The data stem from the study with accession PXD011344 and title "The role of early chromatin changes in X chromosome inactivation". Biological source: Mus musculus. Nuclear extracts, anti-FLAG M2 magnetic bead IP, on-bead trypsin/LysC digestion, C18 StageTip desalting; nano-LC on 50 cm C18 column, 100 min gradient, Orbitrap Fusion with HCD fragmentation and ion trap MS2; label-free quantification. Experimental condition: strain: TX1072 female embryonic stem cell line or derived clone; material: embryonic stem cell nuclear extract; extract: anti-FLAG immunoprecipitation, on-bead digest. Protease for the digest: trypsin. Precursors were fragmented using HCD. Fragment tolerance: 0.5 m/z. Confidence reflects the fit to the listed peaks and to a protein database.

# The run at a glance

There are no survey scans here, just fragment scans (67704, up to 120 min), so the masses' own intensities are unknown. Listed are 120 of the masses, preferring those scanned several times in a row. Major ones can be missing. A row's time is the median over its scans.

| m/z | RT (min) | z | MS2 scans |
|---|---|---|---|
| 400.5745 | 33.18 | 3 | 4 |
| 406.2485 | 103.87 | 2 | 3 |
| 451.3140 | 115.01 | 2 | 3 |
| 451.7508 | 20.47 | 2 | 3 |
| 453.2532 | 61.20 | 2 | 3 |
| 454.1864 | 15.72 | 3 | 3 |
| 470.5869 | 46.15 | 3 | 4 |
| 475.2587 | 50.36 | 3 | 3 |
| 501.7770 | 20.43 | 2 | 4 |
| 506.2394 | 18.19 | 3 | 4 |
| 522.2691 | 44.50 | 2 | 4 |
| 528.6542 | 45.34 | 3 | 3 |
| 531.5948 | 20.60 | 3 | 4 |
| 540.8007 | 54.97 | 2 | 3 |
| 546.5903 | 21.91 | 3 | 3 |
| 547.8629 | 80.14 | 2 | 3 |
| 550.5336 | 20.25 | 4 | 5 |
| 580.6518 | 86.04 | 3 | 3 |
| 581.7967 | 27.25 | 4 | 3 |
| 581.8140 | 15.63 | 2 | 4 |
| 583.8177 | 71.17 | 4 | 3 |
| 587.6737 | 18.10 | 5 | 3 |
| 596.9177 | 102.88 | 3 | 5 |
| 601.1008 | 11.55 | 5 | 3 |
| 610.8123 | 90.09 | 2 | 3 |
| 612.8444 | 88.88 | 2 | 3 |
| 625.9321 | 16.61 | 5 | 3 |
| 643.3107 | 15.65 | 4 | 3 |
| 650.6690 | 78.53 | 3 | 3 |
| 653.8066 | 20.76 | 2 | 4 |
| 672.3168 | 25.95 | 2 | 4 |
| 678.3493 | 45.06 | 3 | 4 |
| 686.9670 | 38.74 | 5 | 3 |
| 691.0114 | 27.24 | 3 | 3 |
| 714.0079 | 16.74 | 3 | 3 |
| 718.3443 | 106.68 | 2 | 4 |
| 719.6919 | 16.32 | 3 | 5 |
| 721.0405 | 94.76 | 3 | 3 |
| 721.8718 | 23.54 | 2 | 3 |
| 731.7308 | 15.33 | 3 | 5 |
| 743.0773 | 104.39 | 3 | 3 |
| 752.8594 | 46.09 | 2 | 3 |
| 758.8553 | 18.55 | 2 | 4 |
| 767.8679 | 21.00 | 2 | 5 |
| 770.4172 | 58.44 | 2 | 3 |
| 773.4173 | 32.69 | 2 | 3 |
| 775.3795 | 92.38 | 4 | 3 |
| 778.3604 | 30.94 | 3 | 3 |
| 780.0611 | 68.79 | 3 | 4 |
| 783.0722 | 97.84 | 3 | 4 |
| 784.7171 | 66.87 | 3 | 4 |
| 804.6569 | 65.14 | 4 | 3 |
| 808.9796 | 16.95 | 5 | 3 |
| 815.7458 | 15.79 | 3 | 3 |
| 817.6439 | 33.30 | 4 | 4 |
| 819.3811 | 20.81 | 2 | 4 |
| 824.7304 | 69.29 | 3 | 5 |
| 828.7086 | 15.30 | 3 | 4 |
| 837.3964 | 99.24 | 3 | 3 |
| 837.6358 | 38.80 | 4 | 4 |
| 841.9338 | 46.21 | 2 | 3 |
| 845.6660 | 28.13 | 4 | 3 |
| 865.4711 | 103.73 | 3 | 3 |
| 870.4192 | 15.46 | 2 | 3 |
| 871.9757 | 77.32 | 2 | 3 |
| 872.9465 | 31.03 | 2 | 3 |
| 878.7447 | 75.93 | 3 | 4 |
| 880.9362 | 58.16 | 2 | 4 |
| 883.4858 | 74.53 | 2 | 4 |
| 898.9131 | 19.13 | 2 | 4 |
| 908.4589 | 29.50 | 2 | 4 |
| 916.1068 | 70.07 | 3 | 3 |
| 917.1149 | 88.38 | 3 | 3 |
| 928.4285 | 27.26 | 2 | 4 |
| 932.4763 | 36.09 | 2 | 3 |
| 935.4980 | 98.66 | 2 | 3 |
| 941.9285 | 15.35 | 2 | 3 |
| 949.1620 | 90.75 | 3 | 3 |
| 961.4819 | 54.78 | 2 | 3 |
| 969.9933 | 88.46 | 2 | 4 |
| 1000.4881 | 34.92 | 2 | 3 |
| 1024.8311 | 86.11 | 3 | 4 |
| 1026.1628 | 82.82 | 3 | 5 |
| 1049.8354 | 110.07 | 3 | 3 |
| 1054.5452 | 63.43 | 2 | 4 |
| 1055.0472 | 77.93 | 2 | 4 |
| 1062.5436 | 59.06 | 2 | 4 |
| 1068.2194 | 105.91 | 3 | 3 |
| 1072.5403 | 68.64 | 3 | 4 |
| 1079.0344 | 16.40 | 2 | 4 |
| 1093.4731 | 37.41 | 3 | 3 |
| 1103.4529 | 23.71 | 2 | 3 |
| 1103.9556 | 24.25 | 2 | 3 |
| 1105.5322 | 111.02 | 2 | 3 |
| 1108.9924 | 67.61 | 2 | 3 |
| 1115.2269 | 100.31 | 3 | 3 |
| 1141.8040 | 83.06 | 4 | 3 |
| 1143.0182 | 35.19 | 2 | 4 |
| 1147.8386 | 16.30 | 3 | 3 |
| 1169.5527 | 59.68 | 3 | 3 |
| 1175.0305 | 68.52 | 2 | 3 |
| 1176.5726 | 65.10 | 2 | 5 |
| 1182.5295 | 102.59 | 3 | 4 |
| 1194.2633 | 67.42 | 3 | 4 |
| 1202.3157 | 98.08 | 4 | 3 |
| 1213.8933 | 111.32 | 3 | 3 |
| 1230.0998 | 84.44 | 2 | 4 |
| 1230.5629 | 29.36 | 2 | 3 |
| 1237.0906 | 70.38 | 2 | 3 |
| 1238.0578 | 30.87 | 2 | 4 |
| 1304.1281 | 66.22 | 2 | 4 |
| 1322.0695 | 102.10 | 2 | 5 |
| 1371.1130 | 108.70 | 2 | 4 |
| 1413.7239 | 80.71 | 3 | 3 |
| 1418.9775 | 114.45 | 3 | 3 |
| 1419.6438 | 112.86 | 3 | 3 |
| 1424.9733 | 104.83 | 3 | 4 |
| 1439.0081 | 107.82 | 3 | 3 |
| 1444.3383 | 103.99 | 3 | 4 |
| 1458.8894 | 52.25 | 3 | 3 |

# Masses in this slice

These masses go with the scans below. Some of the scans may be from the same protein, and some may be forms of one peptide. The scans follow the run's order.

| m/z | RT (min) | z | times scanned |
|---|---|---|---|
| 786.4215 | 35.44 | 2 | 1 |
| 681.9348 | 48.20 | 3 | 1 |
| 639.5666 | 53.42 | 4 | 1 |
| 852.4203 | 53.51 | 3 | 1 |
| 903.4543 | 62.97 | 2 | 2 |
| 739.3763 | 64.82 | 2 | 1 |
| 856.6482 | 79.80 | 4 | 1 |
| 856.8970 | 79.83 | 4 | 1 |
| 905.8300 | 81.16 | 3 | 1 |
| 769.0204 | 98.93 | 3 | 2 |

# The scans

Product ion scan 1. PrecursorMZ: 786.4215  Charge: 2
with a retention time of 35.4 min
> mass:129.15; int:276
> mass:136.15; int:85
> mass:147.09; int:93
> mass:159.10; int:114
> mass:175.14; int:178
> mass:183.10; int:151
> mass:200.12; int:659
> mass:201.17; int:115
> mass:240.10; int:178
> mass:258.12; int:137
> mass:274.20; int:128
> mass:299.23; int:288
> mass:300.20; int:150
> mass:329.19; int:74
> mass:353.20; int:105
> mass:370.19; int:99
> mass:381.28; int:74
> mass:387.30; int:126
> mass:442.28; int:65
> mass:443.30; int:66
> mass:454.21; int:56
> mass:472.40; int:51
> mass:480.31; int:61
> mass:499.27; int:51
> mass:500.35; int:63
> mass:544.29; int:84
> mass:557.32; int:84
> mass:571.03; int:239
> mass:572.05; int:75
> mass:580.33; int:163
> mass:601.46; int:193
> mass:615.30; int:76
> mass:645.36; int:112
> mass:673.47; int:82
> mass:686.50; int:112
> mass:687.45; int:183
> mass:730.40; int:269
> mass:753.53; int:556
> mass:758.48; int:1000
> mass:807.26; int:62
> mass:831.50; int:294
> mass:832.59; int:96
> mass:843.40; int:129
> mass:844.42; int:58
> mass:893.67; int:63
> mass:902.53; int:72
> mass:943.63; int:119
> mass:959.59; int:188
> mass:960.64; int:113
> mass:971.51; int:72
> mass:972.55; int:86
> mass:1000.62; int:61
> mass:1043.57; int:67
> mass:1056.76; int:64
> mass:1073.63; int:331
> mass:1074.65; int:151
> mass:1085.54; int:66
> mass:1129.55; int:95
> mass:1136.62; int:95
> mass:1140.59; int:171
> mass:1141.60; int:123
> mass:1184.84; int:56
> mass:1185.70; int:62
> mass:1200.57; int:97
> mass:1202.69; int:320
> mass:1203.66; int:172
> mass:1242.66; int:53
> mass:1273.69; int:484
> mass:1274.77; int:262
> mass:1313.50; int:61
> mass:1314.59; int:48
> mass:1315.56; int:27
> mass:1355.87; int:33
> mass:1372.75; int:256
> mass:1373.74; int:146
Labelled peaks:
175.14: y1 +R
274.20: y2 +V
387.30: y3 +I
500.35: y4 +L
601.46: y5 +T
730.40: y6 +E
831.50: y7 +T
959.59: y8 +Q
480.31: y8++
1073.63: y9 +N
1202.69: y10 +E
1273.69: y11 +A
1372.75: y12 +V
200.12: b2 +AQ
299.23: b3 +V
370.19: b4 +A
499.27: b5 +E
971.51: b9
1355.87: y12-NH3
183.10: b2-NH3
353.20: b4-NH3
832.59: y7 isotope
960.64: y8 isotope
1074.65: y9 isotope
1203.66: y10 isotope
1274.77: y11 isotope
1373.74: y12 isotope
Putative peptide: AQVAENQTETLIVR
Probability correct: 0.99
Also possible: -

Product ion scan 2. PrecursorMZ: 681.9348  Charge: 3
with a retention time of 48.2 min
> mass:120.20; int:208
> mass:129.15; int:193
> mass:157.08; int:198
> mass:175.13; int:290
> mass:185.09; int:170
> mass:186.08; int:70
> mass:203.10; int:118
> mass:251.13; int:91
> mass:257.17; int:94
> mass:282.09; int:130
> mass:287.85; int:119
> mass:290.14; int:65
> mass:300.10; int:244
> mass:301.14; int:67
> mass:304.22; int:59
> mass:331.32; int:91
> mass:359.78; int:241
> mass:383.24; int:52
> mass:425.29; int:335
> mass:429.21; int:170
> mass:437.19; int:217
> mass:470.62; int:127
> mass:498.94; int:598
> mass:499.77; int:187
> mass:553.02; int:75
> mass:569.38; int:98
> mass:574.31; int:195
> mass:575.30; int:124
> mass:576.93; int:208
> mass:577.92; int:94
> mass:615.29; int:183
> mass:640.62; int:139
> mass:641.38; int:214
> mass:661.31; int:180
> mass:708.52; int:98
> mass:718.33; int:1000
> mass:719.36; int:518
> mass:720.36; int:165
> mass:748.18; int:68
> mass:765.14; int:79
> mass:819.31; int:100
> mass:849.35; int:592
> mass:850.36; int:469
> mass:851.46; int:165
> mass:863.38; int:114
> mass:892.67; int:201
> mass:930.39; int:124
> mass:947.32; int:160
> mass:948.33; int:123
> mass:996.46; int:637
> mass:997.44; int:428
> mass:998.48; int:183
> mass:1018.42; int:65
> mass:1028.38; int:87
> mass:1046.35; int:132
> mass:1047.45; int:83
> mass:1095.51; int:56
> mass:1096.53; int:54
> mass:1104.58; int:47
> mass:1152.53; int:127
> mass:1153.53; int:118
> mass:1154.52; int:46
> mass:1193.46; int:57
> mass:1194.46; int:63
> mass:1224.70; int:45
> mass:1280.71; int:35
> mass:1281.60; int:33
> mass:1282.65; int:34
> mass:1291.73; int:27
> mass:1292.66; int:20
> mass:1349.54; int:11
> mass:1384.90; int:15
Labelled peaks:
175.13: y1 +R
290.14: y2 +D
437.19: y3 +F
574.31: y4 +H
287.85: y4++
661.31: y5 +S
718.33: y6 +G
359.78: y6++
849.35: y7 +M
425.29: y7++
996.46: y8 +F
498.94: y8++
1095.51: y9 +V
1152.53: y10 +G
576.93: y10++
1280.71: y12 +GA
640.62: y12++
157.08: y1-H2O
331.32: y5++ or b6++
120.20: imm F
719.36: y6 isotope
997.44: y8 isotope
1281.60: y12 isotope
Putative peptide: ECPSDECGAGVFMGSHFDR
Probability correct: 0.90
Also possible: -

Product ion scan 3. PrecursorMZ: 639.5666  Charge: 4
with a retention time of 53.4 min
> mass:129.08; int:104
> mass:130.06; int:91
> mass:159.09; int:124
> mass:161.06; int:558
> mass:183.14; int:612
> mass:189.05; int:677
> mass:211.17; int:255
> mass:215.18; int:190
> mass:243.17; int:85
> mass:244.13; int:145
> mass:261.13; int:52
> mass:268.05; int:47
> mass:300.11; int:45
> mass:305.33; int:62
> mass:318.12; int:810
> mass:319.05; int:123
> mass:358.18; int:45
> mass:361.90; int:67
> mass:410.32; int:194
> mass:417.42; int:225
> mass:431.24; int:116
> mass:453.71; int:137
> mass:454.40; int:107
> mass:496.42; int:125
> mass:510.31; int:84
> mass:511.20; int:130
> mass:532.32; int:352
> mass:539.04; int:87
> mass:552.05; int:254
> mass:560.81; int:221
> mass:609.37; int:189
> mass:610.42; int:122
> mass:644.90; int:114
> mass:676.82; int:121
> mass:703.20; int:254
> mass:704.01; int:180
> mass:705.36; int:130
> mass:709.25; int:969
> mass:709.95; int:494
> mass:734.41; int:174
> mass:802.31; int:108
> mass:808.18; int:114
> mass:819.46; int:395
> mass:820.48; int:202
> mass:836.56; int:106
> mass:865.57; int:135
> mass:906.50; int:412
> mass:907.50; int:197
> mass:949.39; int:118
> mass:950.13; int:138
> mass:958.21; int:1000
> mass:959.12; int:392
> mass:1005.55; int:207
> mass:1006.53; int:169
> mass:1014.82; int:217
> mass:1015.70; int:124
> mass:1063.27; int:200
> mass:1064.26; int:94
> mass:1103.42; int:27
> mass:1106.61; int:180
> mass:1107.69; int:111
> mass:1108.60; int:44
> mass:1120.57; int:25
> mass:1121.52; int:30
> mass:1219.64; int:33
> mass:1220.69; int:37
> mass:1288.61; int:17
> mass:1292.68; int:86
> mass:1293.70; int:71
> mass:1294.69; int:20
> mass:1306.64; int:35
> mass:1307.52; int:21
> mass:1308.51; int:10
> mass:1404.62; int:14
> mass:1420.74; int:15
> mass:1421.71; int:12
Labelled peaks:
244.13: y2 +PK
358.18: y3 +N
609.37: y5 +HN
305.33: y5++
361.90: y6++ +L
819.46: y7 +P
410.32: y7++
906.50: y8 +S
453.71: y8++
1005.55: y9 +V
1106.61: y10 +T
1292.68: y11 +W
1420.74: y12 +Q
808.18: y14++ +GH
539.04: y14+++
865.57: y15++ +D
958.21: y17++ +GQ
1014.82: y18++ +I
676.82: y18+++
1063.27: y19++ +P
709.25: y19+++
189.05: b2 +GM
318.12: b3 +E
431.24: b4 +L
129.08: y1-H2O
705.36: y6-NH3
300.11: b3-H2O
510.31: b5-H2O
161.06: a2
159.09: imm W
820.48: y7 isotope
907.50: y8 isotope
1107.69: y10 isotope
1293.70: y11 isotope
1421.71: y12 isotope
Putative peptide: GMELPIGQDGHQWTVSPLHNNPK
Probability correct: 0.99
Also possible: -

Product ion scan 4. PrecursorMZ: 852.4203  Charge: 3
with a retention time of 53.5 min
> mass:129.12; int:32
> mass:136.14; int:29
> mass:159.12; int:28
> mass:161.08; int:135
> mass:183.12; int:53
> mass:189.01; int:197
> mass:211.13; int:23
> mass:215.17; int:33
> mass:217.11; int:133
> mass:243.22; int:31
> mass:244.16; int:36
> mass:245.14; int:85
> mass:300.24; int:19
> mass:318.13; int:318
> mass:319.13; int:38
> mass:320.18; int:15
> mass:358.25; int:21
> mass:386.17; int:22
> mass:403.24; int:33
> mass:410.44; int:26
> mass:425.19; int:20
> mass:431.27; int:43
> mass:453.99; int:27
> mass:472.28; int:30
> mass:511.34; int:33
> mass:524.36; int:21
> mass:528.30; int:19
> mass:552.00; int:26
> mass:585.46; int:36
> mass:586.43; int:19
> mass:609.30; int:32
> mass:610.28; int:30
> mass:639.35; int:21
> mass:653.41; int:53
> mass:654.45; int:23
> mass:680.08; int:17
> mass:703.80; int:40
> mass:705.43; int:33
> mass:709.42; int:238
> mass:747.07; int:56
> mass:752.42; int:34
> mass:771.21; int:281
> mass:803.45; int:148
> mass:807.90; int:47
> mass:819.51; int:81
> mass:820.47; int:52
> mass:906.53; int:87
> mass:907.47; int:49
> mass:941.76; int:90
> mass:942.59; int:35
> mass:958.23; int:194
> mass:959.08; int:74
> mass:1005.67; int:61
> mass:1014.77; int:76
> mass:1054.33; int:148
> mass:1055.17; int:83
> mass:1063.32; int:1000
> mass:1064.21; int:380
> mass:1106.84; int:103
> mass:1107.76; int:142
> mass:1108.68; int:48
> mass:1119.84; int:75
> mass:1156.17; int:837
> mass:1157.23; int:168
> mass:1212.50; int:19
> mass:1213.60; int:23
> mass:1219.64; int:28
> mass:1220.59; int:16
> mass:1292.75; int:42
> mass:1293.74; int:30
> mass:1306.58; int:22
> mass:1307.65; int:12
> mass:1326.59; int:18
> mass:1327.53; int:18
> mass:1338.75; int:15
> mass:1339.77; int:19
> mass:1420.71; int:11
Same neutral mass as scan 3, at another charge and at about the same time. Shared peaks include that scan's y10, y11, y12, y14++, y17++, y18++, y19++ and y19+++.
Labelled peaks:
244.16: y2 +PK
358.25: y3 +N
472.28: y4 +N
609.30: y5 +H
819.51: y7 +PL
410.44: y7++
906.53: y8 +S
453.99: y8++
1106.84: y10 +TV
1292.75: y11 +W
1420.71: y12 +Q
807.90: y14++ +GH
958.23: y17++ +GQD
1014.77: y18++ +I
1063.32: y19++ +P
709.42: y19+++
1119.84: y20++ +L
189.01: b2 +GM
318.13: b3 +E
431.27: b4 +L
528.30: b5 +P
941.76: b9
1156.17: b21++
129.12: y1-H2O
705.43: y6-NH3
1054.33: y19-H2O++
161.08: a2
159.12: imm W
820.47: y7 isotope
907.47: y8 isotope
942.59: b9 isotope
1293.74: y11 isotope
Putative peptide: GMELPIGQDGHQWTVSPLHNNPK
Probability correct: 0.99
Also possible: -

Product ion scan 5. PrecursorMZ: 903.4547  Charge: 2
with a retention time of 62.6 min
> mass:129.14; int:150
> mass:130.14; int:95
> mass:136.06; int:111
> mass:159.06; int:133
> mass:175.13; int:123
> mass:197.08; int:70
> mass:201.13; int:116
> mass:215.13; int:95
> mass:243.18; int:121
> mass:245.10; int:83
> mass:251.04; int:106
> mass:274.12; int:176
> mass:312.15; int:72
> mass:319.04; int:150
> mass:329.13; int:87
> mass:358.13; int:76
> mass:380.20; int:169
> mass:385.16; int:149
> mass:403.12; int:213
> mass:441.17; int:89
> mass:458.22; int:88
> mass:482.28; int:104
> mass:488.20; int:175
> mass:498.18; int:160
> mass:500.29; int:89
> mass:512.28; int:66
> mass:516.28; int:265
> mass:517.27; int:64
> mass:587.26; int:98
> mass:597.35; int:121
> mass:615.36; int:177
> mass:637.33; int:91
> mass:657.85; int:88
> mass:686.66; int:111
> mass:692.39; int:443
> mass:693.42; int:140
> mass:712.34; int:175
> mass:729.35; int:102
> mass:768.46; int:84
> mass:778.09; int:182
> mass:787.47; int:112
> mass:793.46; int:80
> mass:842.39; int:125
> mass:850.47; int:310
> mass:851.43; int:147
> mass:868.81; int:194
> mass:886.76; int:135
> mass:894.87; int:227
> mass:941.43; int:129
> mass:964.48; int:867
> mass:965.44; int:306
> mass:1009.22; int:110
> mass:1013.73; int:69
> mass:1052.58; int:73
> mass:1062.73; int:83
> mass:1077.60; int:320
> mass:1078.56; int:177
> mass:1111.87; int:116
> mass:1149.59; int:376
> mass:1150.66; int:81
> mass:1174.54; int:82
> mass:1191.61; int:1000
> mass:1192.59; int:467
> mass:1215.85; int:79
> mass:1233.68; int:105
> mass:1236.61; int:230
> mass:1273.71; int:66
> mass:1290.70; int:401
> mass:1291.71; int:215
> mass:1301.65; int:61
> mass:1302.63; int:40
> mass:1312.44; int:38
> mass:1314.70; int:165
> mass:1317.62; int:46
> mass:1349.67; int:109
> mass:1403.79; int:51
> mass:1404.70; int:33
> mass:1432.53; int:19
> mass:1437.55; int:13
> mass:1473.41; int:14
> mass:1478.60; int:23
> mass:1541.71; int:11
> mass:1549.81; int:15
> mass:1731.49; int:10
Labelled peaks:
175.13: y1 +R
482.28: y4 +YGS
692.39: y6 +PL
793.46: y7 +T
850.47: y8 +G
964.48: y9 +N
1077.60: y10 +I
1191.61: y11 +N
1290.70: y12 +V
1403.79: y13 +L
159.06: b2 +TG
274.12: b3 +D
403.12: b4 +E
516.28: b5 +L
615.36: b6 +V
729.35: b7 +N
842.39: b8 +I
245.10: y2-NH3
1174.54: y11-NH3
1273.71: y12-NH3
385.16: b4-H2O
498.18: b5-H2O
597.35: b6-H2O
712.34: b7-NH3
488.20: a5
587.26: a6 or y11-H2O++
136.06: imm Y
517.27: b5 isotope
693.42: y6 isotope
851.43: y8 isotope
965.44: y9 isotope
1078.56: y10 isotope
1192.59: y11 isotope
1291.71: y12 isotope
1404.70: y13 isotope
Putative peptide: TGDELVNINGTPLYGSR
Probability correct: 0.99
Also possible: -

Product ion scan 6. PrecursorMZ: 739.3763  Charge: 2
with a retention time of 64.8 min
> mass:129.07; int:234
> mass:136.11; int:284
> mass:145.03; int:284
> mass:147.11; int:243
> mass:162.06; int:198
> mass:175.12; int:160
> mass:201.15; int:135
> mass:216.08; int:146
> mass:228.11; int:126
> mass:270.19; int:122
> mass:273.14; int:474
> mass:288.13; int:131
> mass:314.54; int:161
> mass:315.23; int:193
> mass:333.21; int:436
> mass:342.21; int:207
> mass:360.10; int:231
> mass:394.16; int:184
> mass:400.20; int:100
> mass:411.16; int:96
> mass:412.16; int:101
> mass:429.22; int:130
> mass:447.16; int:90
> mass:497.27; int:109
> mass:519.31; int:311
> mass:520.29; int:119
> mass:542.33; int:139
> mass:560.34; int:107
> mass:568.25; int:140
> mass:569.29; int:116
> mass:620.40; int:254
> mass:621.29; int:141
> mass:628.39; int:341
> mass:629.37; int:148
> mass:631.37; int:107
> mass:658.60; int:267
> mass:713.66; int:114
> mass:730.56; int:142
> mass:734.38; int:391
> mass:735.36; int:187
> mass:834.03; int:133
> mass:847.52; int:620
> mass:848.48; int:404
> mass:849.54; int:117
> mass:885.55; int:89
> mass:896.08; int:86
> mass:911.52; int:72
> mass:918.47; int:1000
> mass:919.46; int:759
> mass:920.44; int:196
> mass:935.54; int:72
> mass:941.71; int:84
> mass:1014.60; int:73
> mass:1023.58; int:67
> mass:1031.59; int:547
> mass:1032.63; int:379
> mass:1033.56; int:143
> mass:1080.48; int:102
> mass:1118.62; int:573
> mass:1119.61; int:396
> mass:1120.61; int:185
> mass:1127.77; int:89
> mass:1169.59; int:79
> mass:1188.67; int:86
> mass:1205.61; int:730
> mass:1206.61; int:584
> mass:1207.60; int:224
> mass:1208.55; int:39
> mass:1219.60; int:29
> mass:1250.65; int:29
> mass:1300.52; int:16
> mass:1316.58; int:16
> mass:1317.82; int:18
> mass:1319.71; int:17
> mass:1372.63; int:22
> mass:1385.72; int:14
Labelled peaks:
147.11: y1 +K
333.21: y2 +W
519.31: y3 +W
620.40: y4 +T
734.38: y5 +N
847.52: y6 +L
918.47: y7 +A
1031.59: y8 +L
1118.62: y9 +S
1205.61: y10 +S
145.03: b2 +SG
273.14: b3 +Q
360.10: b4 +S
447.16: b5 +S
560.34: b6 +L
631.37: b7 +A
129.07: y1-H2O
315.23: y2-H2O
1014.60: y8-NH3
1316.58: y11-NH3
1372.63: y12-H2O
342.21: b4-H2O
429.22: b5-H2O
542.33: b6-H2O
730.56: prec-H2O++
520.29: y3 isotope
735.36: y5 isotope
848.48: y6 isotope
1032.63: y8 isotope
1119.61: y9 isotope
1206.61: y10 isotope
Putative peptide: SGQSSLALNTWWK
Probability correct: 0.99
Also possible: -

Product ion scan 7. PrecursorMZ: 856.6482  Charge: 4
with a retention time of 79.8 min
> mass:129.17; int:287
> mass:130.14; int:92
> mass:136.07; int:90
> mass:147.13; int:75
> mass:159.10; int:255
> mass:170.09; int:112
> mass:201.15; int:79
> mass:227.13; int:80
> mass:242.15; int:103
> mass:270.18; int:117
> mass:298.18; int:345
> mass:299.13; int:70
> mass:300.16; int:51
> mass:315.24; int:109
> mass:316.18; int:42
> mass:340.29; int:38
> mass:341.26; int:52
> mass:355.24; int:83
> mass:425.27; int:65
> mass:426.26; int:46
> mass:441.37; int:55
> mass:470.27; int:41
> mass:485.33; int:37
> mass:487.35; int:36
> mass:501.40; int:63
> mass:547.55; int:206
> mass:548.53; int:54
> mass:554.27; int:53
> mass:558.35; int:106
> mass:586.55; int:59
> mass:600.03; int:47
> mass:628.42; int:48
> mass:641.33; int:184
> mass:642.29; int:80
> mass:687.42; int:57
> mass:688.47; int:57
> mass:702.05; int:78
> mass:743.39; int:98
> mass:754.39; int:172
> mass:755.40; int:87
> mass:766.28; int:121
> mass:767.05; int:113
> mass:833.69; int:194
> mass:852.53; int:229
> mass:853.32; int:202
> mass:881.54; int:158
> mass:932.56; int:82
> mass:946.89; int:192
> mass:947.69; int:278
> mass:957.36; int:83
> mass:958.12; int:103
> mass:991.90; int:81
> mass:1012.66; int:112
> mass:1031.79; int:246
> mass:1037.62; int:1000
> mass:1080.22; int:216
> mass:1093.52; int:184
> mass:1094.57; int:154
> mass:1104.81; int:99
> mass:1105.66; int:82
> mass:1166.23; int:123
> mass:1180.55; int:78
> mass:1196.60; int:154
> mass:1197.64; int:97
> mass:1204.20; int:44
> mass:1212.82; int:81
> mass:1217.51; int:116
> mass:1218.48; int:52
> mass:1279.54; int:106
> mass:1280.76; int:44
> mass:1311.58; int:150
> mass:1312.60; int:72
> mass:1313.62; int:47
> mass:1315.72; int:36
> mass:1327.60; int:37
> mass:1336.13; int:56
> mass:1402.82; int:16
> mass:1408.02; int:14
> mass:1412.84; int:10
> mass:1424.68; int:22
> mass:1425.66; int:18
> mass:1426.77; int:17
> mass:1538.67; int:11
Labelled peaks:
147.13: y1 +K
425.27: y3 +FM
554.27: y4 +E
641.33: y5 +S
754.39: y6 +I
1093.52: y9 +PEL
547.55: y9++
1196.60: y10 +C
1311.58: y11 +D
1424.68: y12 +L
1538.67: y13 +N
946.89: y16++ +PEK
1104.81: y18++ +WE
1037.62: y26+++
1080.22: y27+++ +K
315.24: b2 +WK
558.35: b9++
702.05: b11++ +TW
766.28: b12++ +E
743.39: b18+++
1166.23: b19++ +C
1279.54: b21++ +PE
129.17: y1-H2O
298.18: b2-NH3
355.24: b3-NH3
991.90: b16-NH3++ or b16-H2O++
852.53: prec-H2O++++
159.10: imm W
642.29: y5 isotope
755.40: y6 isotope
1094.57: y9 isotope
1197.64: y10 isotope
1312.60: y11 isotope
1425.66: y12 isotope
Putative peptide: WKGFSEEHNTWEPEKNLDCPELISEFMK
Probability correct: 0.99
Also possible: -

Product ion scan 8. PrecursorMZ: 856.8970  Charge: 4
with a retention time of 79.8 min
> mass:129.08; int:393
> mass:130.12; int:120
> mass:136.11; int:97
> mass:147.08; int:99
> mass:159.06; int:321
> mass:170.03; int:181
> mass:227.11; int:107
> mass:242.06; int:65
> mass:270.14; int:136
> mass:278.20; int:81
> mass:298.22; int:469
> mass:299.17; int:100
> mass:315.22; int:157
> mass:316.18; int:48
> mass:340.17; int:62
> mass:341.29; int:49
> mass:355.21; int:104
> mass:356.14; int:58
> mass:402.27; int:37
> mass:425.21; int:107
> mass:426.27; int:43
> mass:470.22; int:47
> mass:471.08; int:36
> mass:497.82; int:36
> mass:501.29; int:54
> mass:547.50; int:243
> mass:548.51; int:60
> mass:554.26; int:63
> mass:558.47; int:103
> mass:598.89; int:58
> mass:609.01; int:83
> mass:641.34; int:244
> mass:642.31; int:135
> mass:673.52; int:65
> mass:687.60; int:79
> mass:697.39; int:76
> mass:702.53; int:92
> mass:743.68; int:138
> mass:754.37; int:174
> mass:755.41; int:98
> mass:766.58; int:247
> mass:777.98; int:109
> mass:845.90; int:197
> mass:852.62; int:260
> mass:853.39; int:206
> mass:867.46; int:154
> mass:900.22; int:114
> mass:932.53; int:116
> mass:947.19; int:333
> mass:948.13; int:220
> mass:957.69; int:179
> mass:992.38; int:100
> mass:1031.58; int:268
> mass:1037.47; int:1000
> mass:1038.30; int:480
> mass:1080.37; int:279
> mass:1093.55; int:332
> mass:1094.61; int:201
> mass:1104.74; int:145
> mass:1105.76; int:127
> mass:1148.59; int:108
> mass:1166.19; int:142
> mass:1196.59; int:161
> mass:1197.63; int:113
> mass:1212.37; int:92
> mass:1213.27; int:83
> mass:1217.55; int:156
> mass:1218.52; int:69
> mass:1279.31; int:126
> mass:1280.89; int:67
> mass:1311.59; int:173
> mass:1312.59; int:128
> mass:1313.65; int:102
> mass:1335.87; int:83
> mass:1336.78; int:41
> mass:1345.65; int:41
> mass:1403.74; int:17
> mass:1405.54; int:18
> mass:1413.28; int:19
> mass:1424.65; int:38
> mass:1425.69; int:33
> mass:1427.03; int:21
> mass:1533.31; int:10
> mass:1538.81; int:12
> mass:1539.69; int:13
Labelled peaks:
147.08: y1 +K
278.20: y2 +M
425.21: y3 +F
554.26: y4 +E
641.34: y5 +S
754.37: y6 +I
867.46: y7 +L
1093.55: y9 +PE
547.50: y9++
1196.59: y10 +C
598.89: y10++
1311.59: y11 +D
1424.65: y12 +L
1538.81: y13 +N
947.19: y16++ +PEK
1104.74: y18++ +WE
1212.37: y20++ +N(deam)T
1345.65: y22++ +EH
1037.47: y26+++
1080.37: y27+++ +K
315.22: b2 +WK
1217.55: b10
1403.74: b11 +W
702.53: b11++
743.68: b18+++
129.08: y1-H2O
298.22: b2-NH3
355.21: b3-NH3
852.62: prec-H2O++++
159.06: imm W
426.27: y3 isotope
642.31: y5 isotope
755.41: y6 isotope
1094.61: y9 isotope
1197.63: y10 isotope
1218.52: b10 isotope
1312.59: y11 isotope
1425.69: y12 isotope
1539.69: y13 isotope
Putative peptide: WKGFSEEHN(deam)TWEPEKNLDCPELISEFMK
Probability correct: 0.50
Also possible: WKGFSEEHNTWEPEKNLDCPELISEFMK picked at isotope +1 (prob. 0.40)
Either deamidation, or the instrument picked a heavier isotope.

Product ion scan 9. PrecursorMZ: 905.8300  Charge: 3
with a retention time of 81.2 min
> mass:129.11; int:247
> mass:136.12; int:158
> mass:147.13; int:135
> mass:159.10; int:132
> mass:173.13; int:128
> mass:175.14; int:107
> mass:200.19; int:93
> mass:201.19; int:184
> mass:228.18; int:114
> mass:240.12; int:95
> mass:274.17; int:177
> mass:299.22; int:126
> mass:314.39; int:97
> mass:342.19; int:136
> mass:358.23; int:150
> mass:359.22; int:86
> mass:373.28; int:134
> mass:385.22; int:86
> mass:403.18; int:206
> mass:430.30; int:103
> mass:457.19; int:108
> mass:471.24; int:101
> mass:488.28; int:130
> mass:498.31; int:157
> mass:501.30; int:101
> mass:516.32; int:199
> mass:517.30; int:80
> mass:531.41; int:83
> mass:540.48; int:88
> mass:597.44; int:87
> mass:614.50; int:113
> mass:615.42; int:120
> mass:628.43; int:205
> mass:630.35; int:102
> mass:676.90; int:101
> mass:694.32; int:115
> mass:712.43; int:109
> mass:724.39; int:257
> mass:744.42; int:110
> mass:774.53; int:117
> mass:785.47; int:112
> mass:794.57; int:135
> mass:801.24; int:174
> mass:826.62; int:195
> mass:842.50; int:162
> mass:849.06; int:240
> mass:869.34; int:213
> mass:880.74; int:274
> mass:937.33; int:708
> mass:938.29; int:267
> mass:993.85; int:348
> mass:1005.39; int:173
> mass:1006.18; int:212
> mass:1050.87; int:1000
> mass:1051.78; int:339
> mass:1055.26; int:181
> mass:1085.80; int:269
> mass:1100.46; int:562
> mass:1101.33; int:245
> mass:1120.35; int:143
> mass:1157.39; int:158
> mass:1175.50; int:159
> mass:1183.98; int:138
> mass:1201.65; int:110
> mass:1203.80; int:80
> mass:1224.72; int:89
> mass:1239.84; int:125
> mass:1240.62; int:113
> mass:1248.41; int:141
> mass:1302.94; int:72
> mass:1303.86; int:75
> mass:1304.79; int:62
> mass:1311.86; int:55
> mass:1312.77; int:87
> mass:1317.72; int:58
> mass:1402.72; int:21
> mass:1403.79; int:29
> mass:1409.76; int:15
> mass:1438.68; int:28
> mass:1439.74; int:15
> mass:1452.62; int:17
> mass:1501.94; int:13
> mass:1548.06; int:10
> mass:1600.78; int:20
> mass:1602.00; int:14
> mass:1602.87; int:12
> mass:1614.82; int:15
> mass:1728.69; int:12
Labelled peaks:
147.13: y1 +K
373.28: y3 +LI
614.50: y11++
801.24: y14++ +PLY
937.33: y17++ +NGT
993.85: y18++ +I
1050.87: y19++ +N
1100.46: y20++ +V
159.10: b2 +TG
274.17: b3 +D
403.18: b4 +E
516.32: b5 +L
615.42: b6 +V
842.50: b8 +NI
744.42: b14++
129.11: y1-H2O
385.22: b4-H2O
498.31: b5-H2O
712.43: b7-NH3
488.28: a5
597.44: b6-H2O or b12-H2O++
136.12: imm Y
517.30: b5 isotope
Putative peptide: TGDELVNINGTPLYGSRQEALILIK picked at isotope +1
Probability correct: 0.80
Also possible: TGDELVNIN(deam)GTPLYGSRQEALILIK (prob. 0.05); none of these (prob. 0.15)
Either deamidation, or the instrument picked a heavier isotope.

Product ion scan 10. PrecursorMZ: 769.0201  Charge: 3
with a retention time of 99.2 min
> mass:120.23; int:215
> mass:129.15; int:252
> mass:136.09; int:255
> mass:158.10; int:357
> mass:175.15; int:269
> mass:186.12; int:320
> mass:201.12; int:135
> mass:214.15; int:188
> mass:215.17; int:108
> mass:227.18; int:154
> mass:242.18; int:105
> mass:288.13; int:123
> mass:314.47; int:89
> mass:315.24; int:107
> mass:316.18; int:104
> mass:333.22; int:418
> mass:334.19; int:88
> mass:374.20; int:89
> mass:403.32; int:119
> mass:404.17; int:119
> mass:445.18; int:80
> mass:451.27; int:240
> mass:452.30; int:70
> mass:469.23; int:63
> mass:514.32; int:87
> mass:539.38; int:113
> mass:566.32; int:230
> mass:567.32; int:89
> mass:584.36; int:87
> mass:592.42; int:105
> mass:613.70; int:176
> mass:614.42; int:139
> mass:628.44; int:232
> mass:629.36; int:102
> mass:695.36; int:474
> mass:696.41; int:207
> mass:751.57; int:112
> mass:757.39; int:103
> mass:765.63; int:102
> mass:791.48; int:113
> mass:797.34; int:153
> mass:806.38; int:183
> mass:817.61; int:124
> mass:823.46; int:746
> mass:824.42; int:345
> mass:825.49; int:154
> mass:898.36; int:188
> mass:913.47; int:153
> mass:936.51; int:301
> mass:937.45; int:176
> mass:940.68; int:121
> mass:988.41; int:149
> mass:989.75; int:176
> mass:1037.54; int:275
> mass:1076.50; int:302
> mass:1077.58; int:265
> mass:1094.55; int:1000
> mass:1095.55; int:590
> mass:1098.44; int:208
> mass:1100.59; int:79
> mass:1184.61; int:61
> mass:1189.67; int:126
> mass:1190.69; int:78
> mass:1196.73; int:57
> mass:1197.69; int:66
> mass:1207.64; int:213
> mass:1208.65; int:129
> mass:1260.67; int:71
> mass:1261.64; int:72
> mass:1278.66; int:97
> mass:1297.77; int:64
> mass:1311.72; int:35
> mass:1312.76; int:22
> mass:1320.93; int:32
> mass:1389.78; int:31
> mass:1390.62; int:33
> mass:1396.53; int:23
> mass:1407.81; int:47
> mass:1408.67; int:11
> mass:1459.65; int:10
Labelled peaks:
175.15: y1 +R
288.13: y2 +L
451.27: y3 +Y
566.32: y4 +D
695.36: y5 +E
823.46: y6 +Q
936.51: y7 +I
469.23: y7++
1037.54: y8 +T
1094.55: y9 +G
1207.64: y10 +I
1278.66: y11 +A
1407.81: y12 +E
186.12: b2 +NA
333.22: b3 +F
404.17: b4 +A
898.36: b8
514.32: b9++ +E
1098.44: b10 +A
1189.67: y10-H2O
1260.67: y11-H2O
1261.64: y11-NH3
1389.78: y12-H2O
1390.62: y12-NH3
817.61: y14-H2O++
315.24: b3-H2O
158.10: a2
120.23: imm F
136.09: imm Y
452.30: y3 isotope
567.32: y4 isotope
696.41: y5 isotope
824.42: y6 isotope
937.45: y7 isotope
1095.55: y9 isotope
1190.69: y10-H2O isotope
1208.65: y10 isotope
1408.67: y12 isotope
Putative peptide: NAFACFDEEAIGTIQEDYLR
Probability correct: 0.99
Also possible: -

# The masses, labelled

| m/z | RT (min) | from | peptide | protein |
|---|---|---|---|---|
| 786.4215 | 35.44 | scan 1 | AQVAENQTETLIVR | gag |
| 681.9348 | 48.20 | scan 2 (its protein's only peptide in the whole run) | ECPSDECGAGVFMGSHFDR | Rps27a (rests on one peptide) |
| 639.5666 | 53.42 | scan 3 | GMELPIGQDGHQWTVSPLHNNPK | Shroom4 |
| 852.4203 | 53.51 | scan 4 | GMELPIGQDGHQWTVSPLHNNPK | Shroom4 |
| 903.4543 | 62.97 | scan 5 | TGDELVNINGTPLYGSR | Shroom4 |
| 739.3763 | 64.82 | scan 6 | SGQSSLALNTWWK | Shroom4 |
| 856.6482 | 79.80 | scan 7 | WKGFSEEHNTWEPEKNLDCPELISEFMK | Cbx5 |
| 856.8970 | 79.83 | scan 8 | WKGFSEEHN(deam)TWEPEKNLDCPELISEFMK (uncertain) | Cbx5 |
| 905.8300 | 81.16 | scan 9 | TGDELVNINGTPLYGSRQEALILIK picked at isotope +1 (uncertain) | Shroom4 |
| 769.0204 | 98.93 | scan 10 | NAFACFDEEAIGTIQEDYLR | a variant or close relative of Myl12b |

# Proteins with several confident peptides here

- Scans 3, 4, 5, 6 and 9: 4 peptides of Protein Shroom4 (Shroom4, Q1W617). These scans cover residues 54-78, 434-456 and 684-696 of its 1475 residues.